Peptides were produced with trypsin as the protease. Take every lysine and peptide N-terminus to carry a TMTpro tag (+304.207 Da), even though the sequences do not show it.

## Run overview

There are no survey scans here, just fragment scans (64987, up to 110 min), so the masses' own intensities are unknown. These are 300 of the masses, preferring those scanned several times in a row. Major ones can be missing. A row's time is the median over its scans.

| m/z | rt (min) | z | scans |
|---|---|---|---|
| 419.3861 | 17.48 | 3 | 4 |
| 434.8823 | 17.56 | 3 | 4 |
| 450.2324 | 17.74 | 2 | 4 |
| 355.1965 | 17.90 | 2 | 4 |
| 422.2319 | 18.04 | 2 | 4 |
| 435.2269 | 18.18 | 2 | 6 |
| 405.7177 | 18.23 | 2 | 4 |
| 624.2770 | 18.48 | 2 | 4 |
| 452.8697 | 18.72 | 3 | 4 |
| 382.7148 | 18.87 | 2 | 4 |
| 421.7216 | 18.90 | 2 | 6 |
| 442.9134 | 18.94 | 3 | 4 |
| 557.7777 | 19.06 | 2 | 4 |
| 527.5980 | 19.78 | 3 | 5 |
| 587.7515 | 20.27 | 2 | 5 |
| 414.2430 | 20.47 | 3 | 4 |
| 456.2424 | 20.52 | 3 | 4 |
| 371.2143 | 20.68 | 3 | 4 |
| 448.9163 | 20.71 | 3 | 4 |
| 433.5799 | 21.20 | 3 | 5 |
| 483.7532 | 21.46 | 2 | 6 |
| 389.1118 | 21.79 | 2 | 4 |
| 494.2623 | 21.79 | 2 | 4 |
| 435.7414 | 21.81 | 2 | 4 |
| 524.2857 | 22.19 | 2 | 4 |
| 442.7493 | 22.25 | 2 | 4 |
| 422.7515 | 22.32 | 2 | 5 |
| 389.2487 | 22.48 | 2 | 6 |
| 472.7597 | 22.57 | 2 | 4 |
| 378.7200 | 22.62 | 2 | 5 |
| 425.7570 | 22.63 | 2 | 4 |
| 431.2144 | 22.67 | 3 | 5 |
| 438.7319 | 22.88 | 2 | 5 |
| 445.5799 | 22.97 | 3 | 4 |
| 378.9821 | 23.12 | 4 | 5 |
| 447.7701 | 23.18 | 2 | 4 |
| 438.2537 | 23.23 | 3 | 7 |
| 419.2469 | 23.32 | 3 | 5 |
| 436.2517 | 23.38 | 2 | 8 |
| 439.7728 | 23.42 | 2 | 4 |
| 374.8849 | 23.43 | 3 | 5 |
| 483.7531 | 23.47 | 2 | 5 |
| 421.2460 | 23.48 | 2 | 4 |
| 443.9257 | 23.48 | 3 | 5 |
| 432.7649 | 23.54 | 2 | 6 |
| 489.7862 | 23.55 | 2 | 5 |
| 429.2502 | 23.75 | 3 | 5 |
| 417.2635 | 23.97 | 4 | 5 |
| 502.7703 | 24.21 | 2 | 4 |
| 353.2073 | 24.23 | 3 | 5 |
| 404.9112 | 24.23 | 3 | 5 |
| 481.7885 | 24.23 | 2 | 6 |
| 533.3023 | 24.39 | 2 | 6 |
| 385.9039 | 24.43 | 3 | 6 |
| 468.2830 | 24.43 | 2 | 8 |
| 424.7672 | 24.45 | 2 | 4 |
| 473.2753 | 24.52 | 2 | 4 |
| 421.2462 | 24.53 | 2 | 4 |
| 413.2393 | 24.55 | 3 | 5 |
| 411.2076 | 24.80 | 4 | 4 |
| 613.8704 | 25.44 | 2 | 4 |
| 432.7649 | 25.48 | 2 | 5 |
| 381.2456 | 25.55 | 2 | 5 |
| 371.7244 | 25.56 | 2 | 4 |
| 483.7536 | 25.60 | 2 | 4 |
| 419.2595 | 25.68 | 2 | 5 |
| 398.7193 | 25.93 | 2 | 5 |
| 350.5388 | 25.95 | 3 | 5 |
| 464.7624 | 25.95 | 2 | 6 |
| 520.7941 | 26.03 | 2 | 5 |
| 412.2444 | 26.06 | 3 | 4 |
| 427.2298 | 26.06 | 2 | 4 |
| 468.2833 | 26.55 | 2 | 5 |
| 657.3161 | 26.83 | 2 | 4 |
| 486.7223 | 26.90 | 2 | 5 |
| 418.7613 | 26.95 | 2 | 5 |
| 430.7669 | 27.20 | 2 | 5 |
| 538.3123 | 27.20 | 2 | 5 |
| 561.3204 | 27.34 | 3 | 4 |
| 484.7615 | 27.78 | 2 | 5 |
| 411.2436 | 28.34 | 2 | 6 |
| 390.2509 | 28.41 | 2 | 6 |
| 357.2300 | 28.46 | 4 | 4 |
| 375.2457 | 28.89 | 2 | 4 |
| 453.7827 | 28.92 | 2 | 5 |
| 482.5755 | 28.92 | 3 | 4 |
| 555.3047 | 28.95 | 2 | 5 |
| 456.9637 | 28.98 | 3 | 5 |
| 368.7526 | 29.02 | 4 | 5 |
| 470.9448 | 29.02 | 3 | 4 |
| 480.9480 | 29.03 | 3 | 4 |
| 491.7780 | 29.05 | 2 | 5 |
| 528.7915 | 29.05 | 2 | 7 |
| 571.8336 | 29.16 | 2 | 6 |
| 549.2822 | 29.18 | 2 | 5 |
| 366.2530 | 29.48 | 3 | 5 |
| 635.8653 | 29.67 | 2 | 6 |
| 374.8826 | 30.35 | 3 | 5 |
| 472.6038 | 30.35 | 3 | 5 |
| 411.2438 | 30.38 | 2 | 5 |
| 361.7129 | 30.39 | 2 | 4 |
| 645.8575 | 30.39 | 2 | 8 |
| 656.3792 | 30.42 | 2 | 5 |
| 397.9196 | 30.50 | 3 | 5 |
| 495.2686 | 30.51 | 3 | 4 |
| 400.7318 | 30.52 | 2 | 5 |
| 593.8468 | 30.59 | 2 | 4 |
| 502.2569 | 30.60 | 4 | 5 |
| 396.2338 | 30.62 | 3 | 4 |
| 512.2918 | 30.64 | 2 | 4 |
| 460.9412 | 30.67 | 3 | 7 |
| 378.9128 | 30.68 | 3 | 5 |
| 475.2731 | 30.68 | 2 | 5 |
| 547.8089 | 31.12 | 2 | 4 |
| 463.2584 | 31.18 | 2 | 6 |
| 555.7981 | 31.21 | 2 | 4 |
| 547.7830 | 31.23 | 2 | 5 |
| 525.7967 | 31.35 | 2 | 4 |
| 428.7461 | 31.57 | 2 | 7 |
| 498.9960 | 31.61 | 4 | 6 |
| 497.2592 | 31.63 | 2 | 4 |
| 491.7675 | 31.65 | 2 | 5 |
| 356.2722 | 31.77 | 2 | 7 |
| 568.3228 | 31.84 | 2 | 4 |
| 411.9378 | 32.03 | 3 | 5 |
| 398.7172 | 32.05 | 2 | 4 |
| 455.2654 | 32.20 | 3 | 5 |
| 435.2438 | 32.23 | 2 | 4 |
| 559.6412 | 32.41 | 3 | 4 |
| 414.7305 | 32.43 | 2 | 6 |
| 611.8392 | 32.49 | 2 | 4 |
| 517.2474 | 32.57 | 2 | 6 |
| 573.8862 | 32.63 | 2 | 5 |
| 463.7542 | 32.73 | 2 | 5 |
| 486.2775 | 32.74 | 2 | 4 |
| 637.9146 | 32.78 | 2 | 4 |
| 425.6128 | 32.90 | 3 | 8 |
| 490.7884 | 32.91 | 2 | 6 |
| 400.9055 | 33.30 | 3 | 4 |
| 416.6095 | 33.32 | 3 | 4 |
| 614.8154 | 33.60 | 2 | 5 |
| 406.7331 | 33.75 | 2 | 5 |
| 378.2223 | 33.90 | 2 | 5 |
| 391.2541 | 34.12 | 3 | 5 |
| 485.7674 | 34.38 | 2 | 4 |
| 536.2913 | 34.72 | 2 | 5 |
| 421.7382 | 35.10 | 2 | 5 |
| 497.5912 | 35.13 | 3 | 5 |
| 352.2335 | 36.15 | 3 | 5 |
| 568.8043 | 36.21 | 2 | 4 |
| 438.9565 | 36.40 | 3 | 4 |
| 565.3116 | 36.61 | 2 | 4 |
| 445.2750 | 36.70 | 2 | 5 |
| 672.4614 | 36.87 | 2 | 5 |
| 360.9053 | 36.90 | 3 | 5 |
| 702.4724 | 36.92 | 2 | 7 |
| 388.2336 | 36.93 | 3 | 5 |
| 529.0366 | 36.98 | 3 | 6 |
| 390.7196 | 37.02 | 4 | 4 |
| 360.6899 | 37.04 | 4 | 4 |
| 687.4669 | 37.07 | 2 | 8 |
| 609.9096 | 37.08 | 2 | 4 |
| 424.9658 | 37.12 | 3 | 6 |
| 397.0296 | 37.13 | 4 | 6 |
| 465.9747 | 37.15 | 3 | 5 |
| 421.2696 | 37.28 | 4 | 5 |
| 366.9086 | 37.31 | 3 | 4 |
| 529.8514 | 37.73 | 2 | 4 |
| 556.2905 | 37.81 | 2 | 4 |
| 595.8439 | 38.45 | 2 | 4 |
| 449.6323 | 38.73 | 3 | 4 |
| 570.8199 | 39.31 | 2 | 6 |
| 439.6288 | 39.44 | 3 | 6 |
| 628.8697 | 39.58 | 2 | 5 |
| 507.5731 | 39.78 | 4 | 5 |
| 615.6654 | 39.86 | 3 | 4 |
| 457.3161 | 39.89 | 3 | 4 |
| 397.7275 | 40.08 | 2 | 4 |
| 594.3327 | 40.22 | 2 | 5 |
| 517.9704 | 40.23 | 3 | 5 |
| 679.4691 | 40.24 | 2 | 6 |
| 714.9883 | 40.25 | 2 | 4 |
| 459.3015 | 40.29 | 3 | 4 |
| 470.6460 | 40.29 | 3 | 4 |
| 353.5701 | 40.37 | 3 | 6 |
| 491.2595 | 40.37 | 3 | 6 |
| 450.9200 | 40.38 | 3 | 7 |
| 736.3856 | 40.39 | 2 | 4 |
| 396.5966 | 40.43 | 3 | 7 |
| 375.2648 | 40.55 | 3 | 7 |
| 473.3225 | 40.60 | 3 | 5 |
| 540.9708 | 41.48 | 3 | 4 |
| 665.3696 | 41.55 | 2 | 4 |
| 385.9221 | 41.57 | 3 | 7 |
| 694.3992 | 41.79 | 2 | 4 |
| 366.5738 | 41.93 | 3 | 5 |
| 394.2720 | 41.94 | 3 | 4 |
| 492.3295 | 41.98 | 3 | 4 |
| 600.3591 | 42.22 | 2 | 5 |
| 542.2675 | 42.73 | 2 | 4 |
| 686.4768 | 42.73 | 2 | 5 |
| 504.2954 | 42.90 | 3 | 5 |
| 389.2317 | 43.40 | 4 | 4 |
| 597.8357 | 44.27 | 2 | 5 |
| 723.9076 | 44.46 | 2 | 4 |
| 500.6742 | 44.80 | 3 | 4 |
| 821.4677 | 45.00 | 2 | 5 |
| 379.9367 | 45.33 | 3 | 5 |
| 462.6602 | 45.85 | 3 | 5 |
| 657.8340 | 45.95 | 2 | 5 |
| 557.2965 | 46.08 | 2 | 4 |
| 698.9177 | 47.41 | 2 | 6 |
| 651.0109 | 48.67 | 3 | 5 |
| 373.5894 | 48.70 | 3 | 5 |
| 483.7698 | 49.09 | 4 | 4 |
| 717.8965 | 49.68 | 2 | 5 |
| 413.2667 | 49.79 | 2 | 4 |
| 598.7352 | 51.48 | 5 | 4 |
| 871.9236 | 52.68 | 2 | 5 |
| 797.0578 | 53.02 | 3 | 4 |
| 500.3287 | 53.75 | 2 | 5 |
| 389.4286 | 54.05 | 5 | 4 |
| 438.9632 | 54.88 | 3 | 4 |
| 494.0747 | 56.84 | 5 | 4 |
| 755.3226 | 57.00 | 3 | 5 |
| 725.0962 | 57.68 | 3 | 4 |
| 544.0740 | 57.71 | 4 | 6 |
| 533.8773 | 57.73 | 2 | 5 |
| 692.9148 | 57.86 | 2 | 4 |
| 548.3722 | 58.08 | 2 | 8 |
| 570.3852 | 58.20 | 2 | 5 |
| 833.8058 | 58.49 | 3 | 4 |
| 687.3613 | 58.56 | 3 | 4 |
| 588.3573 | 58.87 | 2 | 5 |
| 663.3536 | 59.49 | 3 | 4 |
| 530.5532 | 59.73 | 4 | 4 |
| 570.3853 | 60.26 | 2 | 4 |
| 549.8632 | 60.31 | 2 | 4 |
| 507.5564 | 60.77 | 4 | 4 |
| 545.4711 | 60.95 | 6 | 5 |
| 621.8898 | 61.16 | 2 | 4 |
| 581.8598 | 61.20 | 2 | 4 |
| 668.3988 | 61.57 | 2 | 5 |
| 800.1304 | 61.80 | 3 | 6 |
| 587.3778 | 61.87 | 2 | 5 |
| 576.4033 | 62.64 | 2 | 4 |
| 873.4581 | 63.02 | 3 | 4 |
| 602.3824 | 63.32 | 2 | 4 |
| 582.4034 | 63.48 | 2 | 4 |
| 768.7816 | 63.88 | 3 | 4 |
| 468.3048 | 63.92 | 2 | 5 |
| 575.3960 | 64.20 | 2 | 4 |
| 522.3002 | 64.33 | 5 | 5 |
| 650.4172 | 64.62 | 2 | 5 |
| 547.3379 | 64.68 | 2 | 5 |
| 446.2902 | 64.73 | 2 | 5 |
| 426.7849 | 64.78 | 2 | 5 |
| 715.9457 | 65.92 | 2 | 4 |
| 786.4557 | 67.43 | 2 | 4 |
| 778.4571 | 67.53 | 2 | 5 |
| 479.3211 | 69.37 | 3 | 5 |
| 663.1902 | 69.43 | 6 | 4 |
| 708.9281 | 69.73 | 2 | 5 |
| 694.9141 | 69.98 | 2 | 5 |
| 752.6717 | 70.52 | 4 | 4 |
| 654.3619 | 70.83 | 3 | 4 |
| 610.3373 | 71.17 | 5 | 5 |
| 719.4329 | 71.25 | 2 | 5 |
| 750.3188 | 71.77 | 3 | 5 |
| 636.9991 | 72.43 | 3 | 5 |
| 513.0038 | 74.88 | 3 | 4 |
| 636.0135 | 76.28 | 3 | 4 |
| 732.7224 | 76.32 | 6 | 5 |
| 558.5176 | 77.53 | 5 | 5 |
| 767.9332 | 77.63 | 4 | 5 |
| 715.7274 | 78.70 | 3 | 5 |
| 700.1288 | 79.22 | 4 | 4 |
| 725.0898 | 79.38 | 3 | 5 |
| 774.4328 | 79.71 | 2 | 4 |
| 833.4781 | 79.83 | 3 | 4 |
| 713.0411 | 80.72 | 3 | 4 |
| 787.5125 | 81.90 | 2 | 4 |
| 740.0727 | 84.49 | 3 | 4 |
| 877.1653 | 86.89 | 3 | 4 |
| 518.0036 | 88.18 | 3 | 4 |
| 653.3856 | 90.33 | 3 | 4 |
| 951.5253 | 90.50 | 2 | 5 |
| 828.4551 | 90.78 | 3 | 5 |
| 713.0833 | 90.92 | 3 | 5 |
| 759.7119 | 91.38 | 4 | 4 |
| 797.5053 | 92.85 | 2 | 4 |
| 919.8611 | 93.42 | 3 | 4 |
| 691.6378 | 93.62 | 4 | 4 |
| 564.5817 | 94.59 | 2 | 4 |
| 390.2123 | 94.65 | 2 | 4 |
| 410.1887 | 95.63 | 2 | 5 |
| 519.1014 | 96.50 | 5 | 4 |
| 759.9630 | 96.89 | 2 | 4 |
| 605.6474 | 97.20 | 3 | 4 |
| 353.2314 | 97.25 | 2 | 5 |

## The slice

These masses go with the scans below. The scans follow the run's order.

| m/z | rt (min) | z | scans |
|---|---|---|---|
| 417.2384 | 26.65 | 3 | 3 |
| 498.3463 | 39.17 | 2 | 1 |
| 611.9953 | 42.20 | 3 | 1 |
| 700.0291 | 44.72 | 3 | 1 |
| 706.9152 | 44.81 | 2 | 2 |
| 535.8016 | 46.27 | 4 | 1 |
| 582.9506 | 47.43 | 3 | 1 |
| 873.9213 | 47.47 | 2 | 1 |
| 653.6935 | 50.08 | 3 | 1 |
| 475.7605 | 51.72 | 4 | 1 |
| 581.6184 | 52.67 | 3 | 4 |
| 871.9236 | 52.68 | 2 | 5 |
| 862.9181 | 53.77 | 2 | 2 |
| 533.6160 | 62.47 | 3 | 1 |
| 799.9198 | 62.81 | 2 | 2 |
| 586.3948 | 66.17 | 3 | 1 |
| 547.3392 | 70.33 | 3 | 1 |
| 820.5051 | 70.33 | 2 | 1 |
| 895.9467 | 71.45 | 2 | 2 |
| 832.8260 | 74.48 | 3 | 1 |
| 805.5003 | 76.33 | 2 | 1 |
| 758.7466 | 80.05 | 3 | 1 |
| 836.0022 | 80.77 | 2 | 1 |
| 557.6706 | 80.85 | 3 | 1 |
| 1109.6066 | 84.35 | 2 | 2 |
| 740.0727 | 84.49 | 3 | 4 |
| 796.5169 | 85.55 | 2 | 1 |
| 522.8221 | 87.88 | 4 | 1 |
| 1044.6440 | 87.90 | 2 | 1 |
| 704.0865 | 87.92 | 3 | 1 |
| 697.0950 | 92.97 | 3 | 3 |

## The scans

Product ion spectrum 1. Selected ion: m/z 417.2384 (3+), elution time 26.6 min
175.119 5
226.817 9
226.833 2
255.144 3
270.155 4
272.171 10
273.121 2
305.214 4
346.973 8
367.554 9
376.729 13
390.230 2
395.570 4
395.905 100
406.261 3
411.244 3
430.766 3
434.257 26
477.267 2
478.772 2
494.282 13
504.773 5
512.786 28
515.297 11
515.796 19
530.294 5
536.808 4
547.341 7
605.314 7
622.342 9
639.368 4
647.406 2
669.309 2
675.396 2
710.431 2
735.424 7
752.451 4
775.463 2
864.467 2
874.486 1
Fragment annotation: {"175.12": "y1", "255.14": "y2-NH3", "272.17": "y2", "305.21": "cleaved tag", "395.91": "precursor-CH4SO^3+", "406.26": "a1", "411.24": "y3-NH3", "434.26": "b1", "547.34": "b2", "639.37": "y5-CH4SO", "647.41": "a3", "675.40": "b3", "752.45": "y6-CH4SO"}
Best hit: EIQM(+15.99)RPR (secure)

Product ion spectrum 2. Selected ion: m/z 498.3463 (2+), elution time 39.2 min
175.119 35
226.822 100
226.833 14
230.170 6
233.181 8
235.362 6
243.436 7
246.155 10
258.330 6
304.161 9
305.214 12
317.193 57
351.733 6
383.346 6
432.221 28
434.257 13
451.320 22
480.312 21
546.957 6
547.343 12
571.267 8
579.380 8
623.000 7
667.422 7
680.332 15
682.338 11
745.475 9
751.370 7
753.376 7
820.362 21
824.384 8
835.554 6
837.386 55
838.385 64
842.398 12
Fragment annotation: no ion series assigned
Best hit: no confident match

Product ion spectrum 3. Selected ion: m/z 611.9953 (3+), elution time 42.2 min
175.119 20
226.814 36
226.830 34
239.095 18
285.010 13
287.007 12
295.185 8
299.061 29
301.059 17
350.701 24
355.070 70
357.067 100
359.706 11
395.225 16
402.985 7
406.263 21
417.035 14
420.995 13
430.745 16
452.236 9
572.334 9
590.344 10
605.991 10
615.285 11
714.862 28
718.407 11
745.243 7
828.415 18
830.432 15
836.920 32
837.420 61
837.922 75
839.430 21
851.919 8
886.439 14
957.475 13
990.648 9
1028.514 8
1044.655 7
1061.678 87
Fragment annotation: {"175.12": "y1", "406.26": "b1", "452.24": "y8^2+", "572.33": "b3-H2O", "590.34": "b3", "605.99": "precursor-H2O^3+", "615.29": "y5-NH3", "714.86": "y14^2+", "718.41": "b4", "830.43": "b14^2+", "886.44": "y8-NH3", "957.48": "y9-NH3", "1028.51": "y10-NH3"}
Best hit: TPSQAAASAIGERDR (probable)

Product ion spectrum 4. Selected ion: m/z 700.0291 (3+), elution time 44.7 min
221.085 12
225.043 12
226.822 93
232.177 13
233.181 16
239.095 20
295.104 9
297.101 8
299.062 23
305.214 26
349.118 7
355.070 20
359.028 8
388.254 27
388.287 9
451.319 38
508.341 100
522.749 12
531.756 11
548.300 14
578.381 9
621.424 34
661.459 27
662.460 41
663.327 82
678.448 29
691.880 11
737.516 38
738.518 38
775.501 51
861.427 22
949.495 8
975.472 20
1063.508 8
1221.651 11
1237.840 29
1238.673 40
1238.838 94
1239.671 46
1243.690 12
Fragment annotation: {"305.21": "cleaved tag", "349.12": "int NSM(+15.99)", "388.25": "y5^2+", "451.32": "y1", "508.34": "y2", "548.30": "b2", "621.42": "y3", "663.33": "b3", "678.45": "y4", "775.50": "y5", "861.43": "b5", "975.47": "b6"}
Best hit: ENDPTNSM(+15.99)NPGIGK (secure)

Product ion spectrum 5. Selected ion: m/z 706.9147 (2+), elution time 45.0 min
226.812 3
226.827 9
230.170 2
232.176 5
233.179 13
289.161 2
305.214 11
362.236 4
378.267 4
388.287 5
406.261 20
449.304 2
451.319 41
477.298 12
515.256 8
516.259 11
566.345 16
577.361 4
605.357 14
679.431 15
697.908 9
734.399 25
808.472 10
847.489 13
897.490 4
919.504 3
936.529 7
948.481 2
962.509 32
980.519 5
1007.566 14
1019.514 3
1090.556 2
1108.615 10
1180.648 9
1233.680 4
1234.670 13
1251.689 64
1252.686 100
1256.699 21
Fragment annotation: {"305.21": "cleaved tag", "378.27": "a1", "406.26": "b1", "449.30": "a2", "451.32": "y1", "477.30": "b2", "566.35": "y2", "577.36": "a3", "605.36": "b3", "679.43": "y3", "697.91": "precursor-H2O^2+", "734.40": "b4", "808.47": "y4", "847.49": "b5", "919.50": "y5-NH3", "936.53": "y5", "962.51": "b6", "1007.57": "y6"}
Best hit: TAQELDK (secure)

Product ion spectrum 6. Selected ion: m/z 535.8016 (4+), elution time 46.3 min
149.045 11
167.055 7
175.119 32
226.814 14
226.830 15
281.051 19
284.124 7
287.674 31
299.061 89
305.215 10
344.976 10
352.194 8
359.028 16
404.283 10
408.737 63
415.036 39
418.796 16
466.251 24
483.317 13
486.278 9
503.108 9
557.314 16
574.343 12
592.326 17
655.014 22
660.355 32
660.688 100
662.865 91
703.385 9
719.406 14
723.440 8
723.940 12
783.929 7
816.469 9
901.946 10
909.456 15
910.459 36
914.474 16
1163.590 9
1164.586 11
Fragment annotation: {"175.12": "y1", "287.67": "y5^2+", "305.22": "cleaved tag", "352.19": "y6^2+", "404.28": "b1", "408.74": "y7^2+", "418.80": "b2^2+", "466.25": "y8^2+", "483.32": "b3^2+", "486.28": "y4-NH3", "557.31": "y5-NH3", "574.34": "y5", "662.87": "b6^2+", "703.39": "y6", "719.41": "b7^2+", "783.93": "b8^2+", "816.47": "y7", "914.47": "y8-NH3"}
Best hit: VKEEDDIEAATRR (secure)

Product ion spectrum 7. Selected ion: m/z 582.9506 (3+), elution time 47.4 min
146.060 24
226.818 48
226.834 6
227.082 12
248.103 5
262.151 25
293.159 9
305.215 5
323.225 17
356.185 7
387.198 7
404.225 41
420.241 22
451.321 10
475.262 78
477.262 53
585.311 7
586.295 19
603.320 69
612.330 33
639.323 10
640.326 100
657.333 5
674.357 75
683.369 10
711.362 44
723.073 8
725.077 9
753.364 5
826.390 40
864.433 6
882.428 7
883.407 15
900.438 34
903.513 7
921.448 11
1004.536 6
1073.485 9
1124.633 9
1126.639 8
Fragment annotation: {"248.10": "int GW(+3.99)", "293.16": "y6-H2O^2+", "305.22": "cleaved tag", "387.20": "y4-NH3", "404.23": "y4", "420.24": "b1", "475.26": "y5", "477.26": "b2", "585.31": "y6-H2O", "586.30": "y6-NH3", "603.32": "y6", "612.33": "a3", "640.33": "b3", "657.33": "y7-NH3", "674.36": "y7", "683.37": "a4", "711.36": "b4", "826.39": "b5", "864.43": "y8", "883.41": "b6", "921.45": "y9", "1073.49": "b7"}
Best hit: DGYADGW(+3.99)AQAGTAR (probable)

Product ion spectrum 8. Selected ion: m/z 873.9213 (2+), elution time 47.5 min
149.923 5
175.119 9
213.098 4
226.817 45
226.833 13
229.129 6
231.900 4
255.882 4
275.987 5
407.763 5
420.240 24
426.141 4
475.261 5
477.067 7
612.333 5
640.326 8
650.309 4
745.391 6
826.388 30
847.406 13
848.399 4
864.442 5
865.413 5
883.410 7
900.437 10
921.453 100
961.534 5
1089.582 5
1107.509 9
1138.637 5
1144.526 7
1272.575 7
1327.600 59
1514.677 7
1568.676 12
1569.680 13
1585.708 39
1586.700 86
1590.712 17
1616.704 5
Same neutral mass as scan 7, in a different charge state and at about the same time. Recurring here: scan 7's b1, b3, b5, b6, y5 and y9.
Fragment annotation: {"175.12": "y1", "229.13": "y2-NH3", "420.24": "b1", "475.26": "y5", "612.33": "a3", "640.33": "b3", "826.39": "b5", "847.41": "y8-NH3", "865.41": "precursor-NH3^2+", "883.41": "b6", "921.45": "y9", "1107.51": "y11", "1144.53": "b8", "1272.58": "b9", "1327.60": "y13"}
Best hit: DGYADGW(+3.99)AQAGTAR (probable)

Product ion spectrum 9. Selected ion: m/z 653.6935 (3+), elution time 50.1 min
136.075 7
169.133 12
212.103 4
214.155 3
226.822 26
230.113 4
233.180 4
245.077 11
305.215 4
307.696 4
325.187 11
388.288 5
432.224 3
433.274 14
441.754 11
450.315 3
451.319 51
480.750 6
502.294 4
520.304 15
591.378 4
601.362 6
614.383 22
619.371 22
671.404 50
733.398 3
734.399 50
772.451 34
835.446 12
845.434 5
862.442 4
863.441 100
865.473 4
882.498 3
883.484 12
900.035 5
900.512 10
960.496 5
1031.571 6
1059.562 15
Fragment annotation: {"136.08": "Imm-Y", "212.10": "int QT-H2O", "230.11": "int QT", "245.08": "int DQ(+0.98)", "305.22": "cleaved tag", "307.70": "y2^2+", "325.19": "int PVQ", "433.27": "b1", "441.75": "y5-H2O^2+", "451.32": "y1", "502.29": "b2-H2O", "520.30": "b2", "591.38": "a3", "601.36": "b3-H2O", "614.38": "y2", "619.37": "b3", "671.40": "y3", "734.40": "b4", "772.45": "y4", "835.45": "a5", "845.43": "b5-H2O", "863.44": "b5", "882.50": "y5-H2O", "883.48": "y5-NH3", "900.51": "y5", "960.50": "b6", "1031.57": "a7", "1059.56": "b7"}
Best hit: QSVDQ(+0.98)PVQTGYK (secure)

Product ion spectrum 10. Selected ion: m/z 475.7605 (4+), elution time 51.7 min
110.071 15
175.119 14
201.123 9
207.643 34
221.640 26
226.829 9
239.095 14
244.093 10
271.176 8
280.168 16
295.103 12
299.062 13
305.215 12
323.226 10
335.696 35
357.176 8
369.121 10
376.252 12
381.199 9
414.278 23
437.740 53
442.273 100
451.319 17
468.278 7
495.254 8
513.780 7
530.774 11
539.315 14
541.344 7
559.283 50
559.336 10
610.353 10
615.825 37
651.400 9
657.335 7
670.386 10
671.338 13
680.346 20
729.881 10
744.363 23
Fragment annotation: {"110.07": "Imm-H", "175.12": "y1", "201.12": "int IS", "221.64": "b1^2+", "244.09": "int GAD", "271.18": "b2^2+", "280.17": "y4^2+", "305.22": "cleaved tag", "335.70": "b3^2+", "357.18": "int LGAD", "381.20": "y6^2+", "414.28": "a1", "437.74": "y7^2+", "442.27": "b1", "495.25": "y8^2+", "513.78": "b7^2+", "530.77": "y9^2+", "541.34": "b2", "559.28": "y10^2+", "559.34": "y4", "615.83": "y11^2+", "657.34": "y5-NH3", "670.39": "b3", "671.34": "y12-H2O^2+", "680.35": "y12^2+", "729.88": "y13^2+", "744.36": "y6-NH3"}
Best hit: HVELGADISDEVRR (secure)

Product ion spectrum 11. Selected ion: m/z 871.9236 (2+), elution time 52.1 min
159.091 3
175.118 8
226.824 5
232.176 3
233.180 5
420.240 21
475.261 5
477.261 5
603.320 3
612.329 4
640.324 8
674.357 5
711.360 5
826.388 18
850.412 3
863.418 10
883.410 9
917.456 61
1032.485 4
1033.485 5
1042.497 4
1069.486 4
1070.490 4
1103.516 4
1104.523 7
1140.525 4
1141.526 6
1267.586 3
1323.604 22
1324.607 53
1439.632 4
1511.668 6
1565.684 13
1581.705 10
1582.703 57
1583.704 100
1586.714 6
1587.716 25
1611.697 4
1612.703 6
Against scan 8, this peptide measures about 4.00 Da lighter. Recurring here: that scan's b1, b3, b5, b6, y1 and y5. Shifted by that mass: that scan's b8 to 1140.53, y9 to 917.46, y11 to 1103.52, y13 to 1323.60.
Fragment annotation: {"159.09": "Imm-W", "175.12": "y1", "420.24": "b1", "475.26": "y5", "477.26": "b2", "603.32": "y6", "612.33": "a3", "640.32": "b3", "674.36": "y7", "711.36": "b4", "826.39": "b5", "883.41": "b6", "917.46": "y9", "1032.49": "y10", "1033.49": "y10 isotope", "1069.49": "b7", "1070.49": "b7 isotope", "1103.52": "y11", "1140.53": "b8", "1141.53": "b8 isotope", "1323.60": "y13"}
Best hit: DGYADGWAQAGTAR (secure)

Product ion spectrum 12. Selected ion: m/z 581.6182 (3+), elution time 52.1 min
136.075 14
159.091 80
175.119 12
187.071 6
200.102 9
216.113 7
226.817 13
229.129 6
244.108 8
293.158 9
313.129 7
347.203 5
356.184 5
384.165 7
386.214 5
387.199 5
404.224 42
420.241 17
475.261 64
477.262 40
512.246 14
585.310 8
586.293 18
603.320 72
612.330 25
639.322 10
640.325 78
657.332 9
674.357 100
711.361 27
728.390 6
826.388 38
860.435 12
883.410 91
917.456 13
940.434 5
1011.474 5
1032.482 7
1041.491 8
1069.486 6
Same neutral mass as scan 11, at another charge and at about the same time. Shared peaks include scan 11's b6, b7, y1, y5, y6, y7, y9 and y10.
Fragment annotation: {"136.08": "Imm-Y", "159.09": "Imm-W", "175.12": "y1", "187.07": "int AD", "200.10": "int AQ", "216.11": "int GW-CO", "229.13": "y2-NH3", "244.11": "int GW", "293.16": "y6-H2O^2+", "347.20": "y3", "386.21": "y4-H2O", "387.20": "y4-NH3", "404.22": "y4", "420.24": "b1", "475.26": "y5", "477.26": "b2", "585.31": "y6-H2O", "586.29": "y6-NH3", "603.32": "y6", "612.33": "a3", "640.33": "b3", "657.33": "y7-NH3", "674.36": "y7", "711.36": "b4", "826.39": "b5", "860.44": "y8", "883.41": "b6", "917.46": "y9", "1032.48": "y10", "1041.49": "a7", "1069.49": "b7"}
Best hit: DGYADGWAQAGTAR (secure)

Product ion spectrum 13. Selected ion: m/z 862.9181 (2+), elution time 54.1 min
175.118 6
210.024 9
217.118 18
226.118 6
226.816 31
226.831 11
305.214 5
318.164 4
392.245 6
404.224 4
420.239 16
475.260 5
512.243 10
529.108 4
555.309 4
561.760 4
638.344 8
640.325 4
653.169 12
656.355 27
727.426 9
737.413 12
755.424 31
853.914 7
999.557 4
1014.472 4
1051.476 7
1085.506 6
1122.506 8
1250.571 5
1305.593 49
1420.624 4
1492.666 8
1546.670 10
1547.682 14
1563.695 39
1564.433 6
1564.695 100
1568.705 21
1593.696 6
Compared with scan 11, this peptide measures about 18.01 Da lighter. Shared peaks include scan 11's b1, b3, y1 and y5. Moved by the same mass: scan 11's b7 to 1051.48, b8 to 1122.51, y10 to 1014.47, y11 to 1085.51, y13 to 1305.59.
Fragment annotation: {"175.12": "y1", "305.21": "cleaved tag", "392.25": "a1", "404.22": "y4", "420.24": "b1", "475.26": "y5", "640.33": "b3", "853.91": "precursor-H2O^2+", "1014.47": "y10", "1051.48": "b7", "1085.51": "y11", "1122.51": "b8", "1250.57": "b9", "1305.59": "y13"}
Best hit: DGYAD(-18.01)GWAQAGTAR (probable)

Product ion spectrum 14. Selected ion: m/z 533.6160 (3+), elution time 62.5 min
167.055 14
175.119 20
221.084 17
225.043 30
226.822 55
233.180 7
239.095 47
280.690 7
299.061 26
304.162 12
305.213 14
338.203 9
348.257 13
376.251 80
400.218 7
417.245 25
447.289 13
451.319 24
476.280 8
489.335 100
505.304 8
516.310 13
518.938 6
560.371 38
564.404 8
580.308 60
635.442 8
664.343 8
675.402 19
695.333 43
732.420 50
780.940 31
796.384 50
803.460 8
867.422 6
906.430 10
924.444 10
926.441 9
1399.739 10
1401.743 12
Fragment annotation: {"175.12": "y1", "304.16": "y2", "305.21": "cleaved tag", "348.26": "a1", "376.25": "b1", "400.22": "y3-NH3", "417.25": "y3", "489.34": "b2", "560.37": "b3", "580.31": "y4", "675.40": "b4", "695.33": "y5", "732.42": "b5", "796.38": "y6", "803.46": "b6", "867.42": "y7", "906.43": "y8-H2O", "924.44": "y8"}
Best hit: ALADGATDYLER (secure)

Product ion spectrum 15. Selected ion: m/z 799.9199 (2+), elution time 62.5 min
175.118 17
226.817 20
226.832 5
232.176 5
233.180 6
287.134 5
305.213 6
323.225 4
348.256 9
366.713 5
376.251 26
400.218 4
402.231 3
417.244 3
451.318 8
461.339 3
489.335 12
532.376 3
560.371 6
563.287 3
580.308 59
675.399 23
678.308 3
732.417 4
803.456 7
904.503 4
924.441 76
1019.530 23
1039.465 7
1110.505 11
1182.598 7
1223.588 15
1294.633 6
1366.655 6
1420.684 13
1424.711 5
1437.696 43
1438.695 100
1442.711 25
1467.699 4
The same neutral mass as scan 14, at another charge and at about the same time. The peaks in common include that scan's b3, b4, b5, b6, y1, y3, y4 and y8.
Fragment annotation: {"175.12": "y1", "287.13": "y2-NH3", "305.21": "cleaved tag", "348.26": "a1", "376.25": "b1", "400.22": "y3-NH3", "417.24": "y3", "461.34": "a2", "489.34": "b2", "532.38": "a3", "560.37": "b3", "563.29": "y4-NH3", "580.31": "y4", "675.40": "b4", "678.31": "y5-NH3", "732.42": "b5", "803.46": "b6", "904.50": "b7", "924.44": "y8", "1019.53": "b8", "1039.47": "y9", "1110.51": "y10", "1182.60": "b9", "1223.59": "y11", "1424.71": "b11"}
Best hit: ALADGATDYLER (secure)

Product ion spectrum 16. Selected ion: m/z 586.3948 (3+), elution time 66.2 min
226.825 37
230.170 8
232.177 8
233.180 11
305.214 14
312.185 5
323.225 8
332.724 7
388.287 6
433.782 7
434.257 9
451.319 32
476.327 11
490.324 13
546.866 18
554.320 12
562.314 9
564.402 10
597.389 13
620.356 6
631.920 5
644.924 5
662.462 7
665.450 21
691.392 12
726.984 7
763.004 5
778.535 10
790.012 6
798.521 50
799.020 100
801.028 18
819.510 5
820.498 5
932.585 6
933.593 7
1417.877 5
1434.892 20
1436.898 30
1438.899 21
Fragment annotation: {"305.21": "cleaved tag", "433.78": "b2^2+", "434.26": "b1", "451.32": "y1", "490.32": "b3^2+", "546.87": "b4^2+", "564.40": "y2", "597.39": "b5^2+", "644.92": "b6-H2O^2+", "662.46": "y6^2+", "665.45": "y3", "778.54": "y4"}
Best hit: EKLITLK (probable); alternatively EKILTLK (outside chance)

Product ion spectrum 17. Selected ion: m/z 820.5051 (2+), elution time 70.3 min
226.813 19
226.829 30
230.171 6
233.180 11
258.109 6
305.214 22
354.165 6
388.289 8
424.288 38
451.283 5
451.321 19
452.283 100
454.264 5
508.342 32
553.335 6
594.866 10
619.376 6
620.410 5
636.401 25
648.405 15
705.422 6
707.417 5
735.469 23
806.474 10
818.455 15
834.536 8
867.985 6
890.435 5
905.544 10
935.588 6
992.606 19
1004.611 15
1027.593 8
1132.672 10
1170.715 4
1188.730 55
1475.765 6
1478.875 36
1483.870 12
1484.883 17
Fragment annotation: {"305.21": "cleaved tag", "424.29": "a1", "451.32": "y1", "452.28": "b1", "454.26": "int PVGTV", "508.34": "y2", "553.34": "int PVGTVV", "594.87": "y9^2+", "619.38": "y3-NH3", "620.41": "a3", "636.40": "y3", "648.41": "b3", "705.42": "b4", "735.47": "y4", "806.47": "b5", "834.54": "y5", "905.54": "b6", "935.59": "y6", "992.61": "y7", "1004.61": "b7", "1132.67": "b8", "1170.72": "y9-H2O", "1188.73": "y9"}
Best hit: FPVGTVVQGK (secure)

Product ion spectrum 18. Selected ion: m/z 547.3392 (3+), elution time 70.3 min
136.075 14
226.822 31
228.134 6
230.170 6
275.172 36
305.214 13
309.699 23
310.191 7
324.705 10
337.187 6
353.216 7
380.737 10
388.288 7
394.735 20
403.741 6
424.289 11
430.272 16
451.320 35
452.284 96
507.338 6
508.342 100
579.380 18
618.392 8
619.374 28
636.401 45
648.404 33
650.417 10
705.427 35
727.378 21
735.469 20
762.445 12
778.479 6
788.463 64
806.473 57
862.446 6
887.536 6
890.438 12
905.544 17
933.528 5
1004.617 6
Same neutral mass as scan 17, at another charge and at about the same time. Shared peaks include that scan's b4, b5, b6, b7, y1, y2, y3 and y4.
Fragment annotation: {"228.13": "int VQ", "305.21": "cleaved tag", "310.19": "y3-NH3^2+", "424.29": "a1", "451.32": "y1", "452.28": "b1", "508.34": "y2", "618.39": "y3-H2O", "619.37": "y3-NH3", "636.40": "y3", "648.40": "b3", "705.43": "b4", "735.47": "y4", "778.48": "a5", "788.46": "b5-H2O", "806.47": "b5", "887.54": "b6-H2O", "905.54": "b6", "1004.62": "b7"}
Best hit: FPVGTVVQGK (secure)
Probably co-isolated: FSMGYVAGAK/3 at m/z 546.98, with y3 579.38, y4 650.42, b4 727.38, b5 890.44

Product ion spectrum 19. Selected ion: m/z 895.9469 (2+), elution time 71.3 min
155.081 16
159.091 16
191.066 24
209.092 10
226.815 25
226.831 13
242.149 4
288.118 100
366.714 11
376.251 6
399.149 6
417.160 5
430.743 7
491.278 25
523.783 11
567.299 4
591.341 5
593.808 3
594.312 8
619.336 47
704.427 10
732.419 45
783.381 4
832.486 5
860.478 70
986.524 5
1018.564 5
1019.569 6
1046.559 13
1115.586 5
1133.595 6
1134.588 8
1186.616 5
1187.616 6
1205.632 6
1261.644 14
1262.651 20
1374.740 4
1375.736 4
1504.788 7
Fragment annotation: {"155.08": "int PG", "159.09": "Imm-W", "191.07": "y2", "242.15": "int QI", "288.12": "y3", "376.25": "b1", "399.15": "y4-H2O", "417.16": "y4", "491.28": "b2", "591.34": "a3", "619.34": "b3", "704.43": "a4", "732.42": "b4", "832.49": "a5", "860.48": "b5", "1018.56": "a6", "1046.56": "b6", "1115.59": "b7-H2O", "1133.60": "b7", "1186.62": "b8-H2O", "1187.62": "b8-H2O isotope", "1261.64": "b9", "1262.65": "b9 isotope", "1374.74": "b10", "1375.74": "b10 isotope"}
Best hit: ADQIQWSAGIEPGD (secure)

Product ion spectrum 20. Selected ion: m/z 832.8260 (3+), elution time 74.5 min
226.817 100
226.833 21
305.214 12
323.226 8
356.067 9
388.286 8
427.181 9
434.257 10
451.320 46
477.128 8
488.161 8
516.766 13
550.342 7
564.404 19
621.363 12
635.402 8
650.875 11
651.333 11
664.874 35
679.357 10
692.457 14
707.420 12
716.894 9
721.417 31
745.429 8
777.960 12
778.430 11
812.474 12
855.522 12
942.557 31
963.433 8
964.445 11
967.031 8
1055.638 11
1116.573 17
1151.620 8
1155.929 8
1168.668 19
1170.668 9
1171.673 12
Fragment annotation: {"305.21": "cleaved tag", "434.26": "b1", "451.32": "y1", "564.40": "y2", "621.36": "b5^2+", "664.87": "b6^2+", "692.46": "y3", "721.42": "b7^2+", "777.96": "b8^2+", "812.47": "b9-H2O^2+", "855.52": "y4", "942.56": "y5", "967.03": "b11^2+", "1055.64": "y6"}
Best hit: EKFNNSLLSYQLK (secure)

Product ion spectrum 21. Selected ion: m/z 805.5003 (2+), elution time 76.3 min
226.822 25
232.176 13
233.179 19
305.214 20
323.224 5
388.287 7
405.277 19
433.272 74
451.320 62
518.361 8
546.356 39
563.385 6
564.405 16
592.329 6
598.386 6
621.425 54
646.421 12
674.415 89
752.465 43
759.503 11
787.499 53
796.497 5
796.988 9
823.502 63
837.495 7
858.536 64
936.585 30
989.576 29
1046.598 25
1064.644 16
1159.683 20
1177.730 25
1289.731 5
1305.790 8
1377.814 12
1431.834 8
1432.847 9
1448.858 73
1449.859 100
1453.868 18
Fragment annotation: {"305.21": "cleaved tag", "405.28": "a1", "433.27": "b1", "451.32": "y1", "518.36": "a2", "546.36": "b2", "564.41": "y2", "621.43": "y3", "646.42": "a3", "674.42": "b3", "752.47": "y4", "759.50": "a4", "787.50": "b4", "796.50": "precursor-H2O^2+", "796.99": "precursor-NH3^2+", "823.50": "y5", "858.54": "b5", "936.59": "y6", "989.58": "b6", "1046.60": "b7", "1064.64": "y7", "1159.68": "b8", "1177.73": "y8"}
Best hit: QLQIAMGLK (secure)

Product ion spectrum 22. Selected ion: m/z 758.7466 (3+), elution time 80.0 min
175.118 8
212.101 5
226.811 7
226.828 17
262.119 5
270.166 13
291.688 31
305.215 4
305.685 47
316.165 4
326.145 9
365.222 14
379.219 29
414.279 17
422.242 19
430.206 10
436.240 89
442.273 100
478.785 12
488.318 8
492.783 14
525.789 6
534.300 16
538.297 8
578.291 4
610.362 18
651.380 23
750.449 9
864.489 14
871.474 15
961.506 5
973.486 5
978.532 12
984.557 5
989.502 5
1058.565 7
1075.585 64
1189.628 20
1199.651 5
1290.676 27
Fragment annotation: {"175.12": "y1", "212.10": "int NP", "262.12": "int FN", "270.17": "b2^2+", "305.22": "cleaved tag", "305.69": "b3^2+", "316.17": "int PAF", "326.15": "int NPN", "379.22": "b4^2+", "414.28": "a1", "430.21": "int PAFN", "436.24": "b5^2+", "442.27": "b1", "488.32": "y4", "492.78": "b6^2+", "534.30": "b7-H2O^2+", "538.30": "y9^2+", "610.36": "b3", "651.38": "y5", "750.45": "y6", "864.49": "y7", "871.47": "b5", "961.51": "y8-NH3", "978.53": "y8", "984.56": "b6", "1058.57": "y9-NH3", "1075.59": "y9", "1189.63": "y10", "1199.65": "b8", "1290.68": "y11"}
Best hit: HPAFNITNPNNVYSLLR (secure)

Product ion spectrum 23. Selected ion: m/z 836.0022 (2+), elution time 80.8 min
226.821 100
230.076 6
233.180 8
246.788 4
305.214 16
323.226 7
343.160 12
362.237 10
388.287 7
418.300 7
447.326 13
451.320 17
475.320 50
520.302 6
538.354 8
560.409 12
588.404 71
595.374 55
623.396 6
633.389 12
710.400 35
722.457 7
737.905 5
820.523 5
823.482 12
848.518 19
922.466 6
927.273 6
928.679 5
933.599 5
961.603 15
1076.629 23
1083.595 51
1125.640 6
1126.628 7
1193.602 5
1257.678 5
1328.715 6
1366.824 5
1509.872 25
Fragment annotation: {"305.21": "cleaved tag", "362.24": "b1", "447.33": "a2", "451.32": "y1", "475.32": "b2", "538.35": "y2", "560.41": "a3", "588.40": "b3", "595.37": "y3", "710.40": "y4", "820.52": "a5", "823.48": "y5", "848.52": "b5", "961.60": "b6", "1076.63": "b7", "1083.60": "y7"}
Best hit: GLLPYLN(+0.98)GSK (secure)

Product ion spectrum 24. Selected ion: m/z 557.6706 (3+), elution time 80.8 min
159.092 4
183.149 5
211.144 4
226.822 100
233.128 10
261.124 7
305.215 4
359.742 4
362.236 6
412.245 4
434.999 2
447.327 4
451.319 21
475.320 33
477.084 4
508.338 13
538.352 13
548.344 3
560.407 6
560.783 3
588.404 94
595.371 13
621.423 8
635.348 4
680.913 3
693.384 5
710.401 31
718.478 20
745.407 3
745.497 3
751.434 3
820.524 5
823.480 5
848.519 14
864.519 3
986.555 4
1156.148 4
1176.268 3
The same neutral mass as scan 23, at another charge and at about the same time. Shared peaks include that scan's b2, b3, b5, y1, y2, y3, y4 and y5.
Fragment annotation: {"183.15": "int LP-CO", "211.14": "int LP", "233.13": "int PY-CO", "261.12": "int PY", "305.22": "cleaved tag", "362.24": "b1", "412.25": "y5^2+", "447.33": "a2", "451.32": "y1", "475.32": "b2", "538.35": "y2", "560.41": "a3", "588.40": "b3", "595.37": "y3", "710.40": "y4", "820.52": "a5", "823.48": "y5", "848.52": "b5", "986.56": "y6"}
Best hit: GLLPYLN(+0.98)GSK (secure)

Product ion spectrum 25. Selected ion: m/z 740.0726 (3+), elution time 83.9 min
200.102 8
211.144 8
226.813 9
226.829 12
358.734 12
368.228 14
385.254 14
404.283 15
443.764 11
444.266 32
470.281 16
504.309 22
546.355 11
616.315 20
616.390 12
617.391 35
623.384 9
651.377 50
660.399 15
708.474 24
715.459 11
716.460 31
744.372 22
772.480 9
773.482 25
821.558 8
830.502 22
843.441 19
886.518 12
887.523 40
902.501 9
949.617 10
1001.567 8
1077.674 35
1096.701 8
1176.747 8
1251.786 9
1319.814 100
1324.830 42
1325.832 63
Fragment annotation: {"504.31": "b2", "616.32": "y8", "623.38": "a3", "651.38": "b3", "744.37": "y9", "843.44": "y10", "902.50": "b6", "1001.57": "b7"}
Best hit: AQFPPGVFNLVQGAGAAGGR (probable)
Probably co-isolated: VQQLPLLPLR/2 at m/z 740.98, with y3 385.25, b3 660.40, y6 708.47, b4 773.48, y7 821.56, y8 949.62, y9 1077.67, b7 1096.70

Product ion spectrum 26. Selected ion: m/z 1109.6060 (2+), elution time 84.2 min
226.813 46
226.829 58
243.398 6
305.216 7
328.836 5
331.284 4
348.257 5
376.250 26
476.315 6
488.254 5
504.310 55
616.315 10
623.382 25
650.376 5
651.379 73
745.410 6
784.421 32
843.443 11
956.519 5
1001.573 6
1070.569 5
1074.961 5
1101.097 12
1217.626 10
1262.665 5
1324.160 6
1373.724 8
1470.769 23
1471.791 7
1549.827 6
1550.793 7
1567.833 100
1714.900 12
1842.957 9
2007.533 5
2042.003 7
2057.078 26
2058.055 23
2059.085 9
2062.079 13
Same neutral mass as scan 25, in a different charge state and at about the same time. Shared peaks include that scan's b2, b3, b7, y8 and y10.
Fragment annotation: {"305.22": "cleaved tag", "348.26": "a1", "376.25": "b1", "476.32": "a2", "488.25": "y6", "504.31": "b2", "616.32": "y8", "623.38": "a3", "651.38": "b3", "784.42": "y17^2+", "843.44": "y10", "956.52": "y11", "1001.57": "b7", "1070.57": "y12", "1101.10": "precursor-NH3^2+", "1217.63": "y13", "1373.72": "y15", "1470.77": "y16", "1550.79": "y17-NH3", "1567.83": "y17", "1714.90": "y18", "1842.96": "y19"}
Best hit: AQFPPGVFNLVQGAGAAGGR (secure)

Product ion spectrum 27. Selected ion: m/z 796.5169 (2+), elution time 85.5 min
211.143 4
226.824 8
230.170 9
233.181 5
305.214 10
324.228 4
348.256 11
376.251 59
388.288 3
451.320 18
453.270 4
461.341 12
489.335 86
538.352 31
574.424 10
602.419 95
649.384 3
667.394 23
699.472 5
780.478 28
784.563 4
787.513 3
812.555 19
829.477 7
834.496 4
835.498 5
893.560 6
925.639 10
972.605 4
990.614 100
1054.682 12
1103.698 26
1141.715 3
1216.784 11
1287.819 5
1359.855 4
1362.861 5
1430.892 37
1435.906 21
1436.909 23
Fragment annotation: {"211.14": "int LP", "305.21": "cleaved tag", "324.23": "int ILP", "348.26": "a1", "376.25": "b1", "451.32": "y1", "453.27": "int PILE", "461.34": "a2", "489.34": "b2", "538.35": "y2", "574.42": "a3", "602.42": "b3", "649.38": "y3-H2O", "667.39": "y3", "699.47": "b4", "780.48": "y4", "784.56": "a5", "787.51": "precursor-H2O^2+", "812.56": "b5", "893.56": "y5", "925.64": "b6", "972.61": "y6-H2O", "990.61": "y6", "1054.68": "b7", "1103.70": "y7", "1141.72": "b8", "1216.78": "y8"}
Best hit: AILPILESK (secure)

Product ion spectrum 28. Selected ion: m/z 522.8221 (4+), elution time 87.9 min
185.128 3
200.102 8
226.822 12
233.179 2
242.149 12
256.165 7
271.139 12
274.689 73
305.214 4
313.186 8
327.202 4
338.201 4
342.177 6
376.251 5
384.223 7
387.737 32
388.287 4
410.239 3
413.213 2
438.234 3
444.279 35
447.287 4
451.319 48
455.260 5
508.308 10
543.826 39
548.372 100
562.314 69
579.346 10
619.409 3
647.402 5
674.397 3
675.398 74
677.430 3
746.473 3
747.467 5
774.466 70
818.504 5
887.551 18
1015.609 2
Fragment annotation: {"185.13": "int AI", "200.10": "int QA", "242.15": "int LQ", "256.17": "int AAI", "271.14": "int QAA", "274.69": "y2^2+", "305.21": "cleaved tag", "313.19": "int LQA", "327.20": "int AAIA", "376.25": "b1", "384.22": "int LQAA", "447.29": "b2", "451.32": "y1", "548.37": "y2", "562.31": "b3", "619.41": "y3", "647.40": "a4", "675.40": "b4", "746.47": "a5", "747.47": "y5", "774.47": "b5", "818.50": "y6", "887.55": "b6", "1015.61": "b7"}
Best hit: AADIVLQAAIAAGAPK (secure)

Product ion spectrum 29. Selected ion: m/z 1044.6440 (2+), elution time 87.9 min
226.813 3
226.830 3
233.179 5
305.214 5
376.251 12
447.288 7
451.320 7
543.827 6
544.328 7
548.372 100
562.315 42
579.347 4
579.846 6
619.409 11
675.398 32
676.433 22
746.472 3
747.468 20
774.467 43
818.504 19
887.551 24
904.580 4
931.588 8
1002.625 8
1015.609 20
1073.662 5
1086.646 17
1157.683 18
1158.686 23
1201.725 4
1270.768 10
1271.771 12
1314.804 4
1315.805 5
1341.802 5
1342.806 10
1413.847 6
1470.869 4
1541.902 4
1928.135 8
Same neutral mass as scan 28, at another charge and at about the same time. The peaks in common include that scan's b5, b6, b7, y1, y2, y3, y5 and y6.
Fragment annotation: {"305.21": "cleaved tag", "376.25": "b1", "447.29": "b2", "451.32": "y1", "548.37": "y2", "562.32": "b3", "619.41": "y3", "675.40": "b4", "676.43": "y4", "746.47": "a5", "747.47": "y5", "774.47": "b5", "818.50": "y6", "887.55": "b6", "931.59": "y7", "1002.63": "y8", "1015.61": "b7", "1073.66": "y9", "1086.65": "b8", "1157.68": "b9", "1158.69": "b9 isotope", "1201.73": "y10", "1270.77": "b10", "1271.77": "b10 isotope", "1314.80": "y11", "1315.81": "y11 isotope", "1341.80": "b11"}
Best hit: AADIVLQAAIAAGAPK (probable)

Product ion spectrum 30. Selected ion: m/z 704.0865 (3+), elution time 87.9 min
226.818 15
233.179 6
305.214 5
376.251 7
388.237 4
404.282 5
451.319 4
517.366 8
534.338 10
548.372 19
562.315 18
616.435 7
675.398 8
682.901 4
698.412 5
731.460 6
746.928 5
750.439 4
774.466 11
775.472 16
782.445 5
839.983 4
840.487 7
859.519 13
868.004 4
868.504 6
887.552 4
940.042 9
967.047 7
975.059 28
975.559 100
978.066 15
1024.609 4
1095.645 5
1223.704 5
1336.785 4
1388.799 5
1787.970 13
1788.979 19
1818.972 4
Fragment annotation: no ion series assigned
Best hit: not identified

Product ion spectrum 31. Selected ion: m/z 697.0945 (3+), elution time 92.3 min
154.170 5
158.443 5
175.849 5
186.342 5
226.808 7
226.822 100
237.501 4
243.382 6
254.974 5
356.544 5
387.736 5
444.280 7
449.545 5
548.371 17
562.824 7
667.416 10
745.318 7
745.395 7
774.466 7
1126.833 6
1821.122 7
Fragment annotation: no ion series assigned
Best hit: no reliable match

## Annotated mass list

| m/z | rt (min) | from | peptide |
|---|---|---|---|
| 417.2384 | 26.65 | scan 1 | EIQM(+15.99)RPR |
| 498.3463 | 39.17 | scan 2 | unknown |
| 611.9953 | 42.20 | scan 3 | TPSQAAASAIGERDR |
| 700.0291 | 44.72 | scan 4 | ENDPTNSM(+15.99)NPGIGK |
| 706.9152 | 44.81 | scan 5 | TAQELDK |
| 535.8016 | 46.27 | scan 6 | VKEEDDIEAATRR |
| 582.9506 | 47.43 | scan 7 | DGYADGW(+3.99)AQAGTAR |
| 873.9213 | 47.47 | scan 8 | DGYADGW(+3.99)AQAGTAR |
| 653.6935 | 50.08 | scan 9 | QSVDQ(+0.98)PVQTGYK |
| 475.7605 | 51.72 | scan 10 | HVELGADISDEVRR |
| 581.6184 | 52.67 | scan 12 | DGYADGWAQAGTAR |
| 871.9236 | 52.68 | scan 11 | DGYADGWAQAGTAR |
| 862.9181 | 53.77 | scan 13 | DGYAD(-18.01)GWAQAGTAR |
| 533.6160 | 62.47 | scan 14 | ALADGATDYLER |
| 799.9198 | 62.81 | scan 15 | ALADGATDYLER |
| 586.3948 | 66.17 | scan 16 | EKLITLK |
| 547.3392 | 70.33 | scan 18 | FPVGTVVQGK |
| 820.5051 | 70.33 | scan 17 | FPVGTVVQGK |
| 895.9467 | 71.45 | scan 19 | ADQIQWSAGIEPGD |
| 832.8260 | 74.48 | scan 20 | EKFNNSLLSYQLK |
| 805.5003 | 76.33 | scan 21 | QLQIAMGLK |
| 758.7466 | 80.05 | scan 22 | HPAFNITNPNNVYSLLR |
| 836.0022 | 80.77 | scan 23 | GLLPYLN(+0.98)GSK |
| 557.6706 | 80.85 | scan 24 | GLLPYLN(+0.98)GSK |
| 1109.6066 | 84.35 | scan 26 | AQFPPGVFNLVQGAGAAGGR |
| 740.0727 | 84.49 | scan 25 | AQFPPGVFNLVQGAGAAGGR |
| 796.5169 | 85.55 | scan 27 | AILPILESK |
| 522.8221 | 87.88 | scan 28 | AADIVLQAAIAAGAPK |
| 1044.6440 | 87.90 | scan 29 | AADIVLQAAIAAGAPK |
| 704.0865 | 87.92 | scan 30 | unknown |
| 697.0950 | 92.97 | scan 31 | unknown |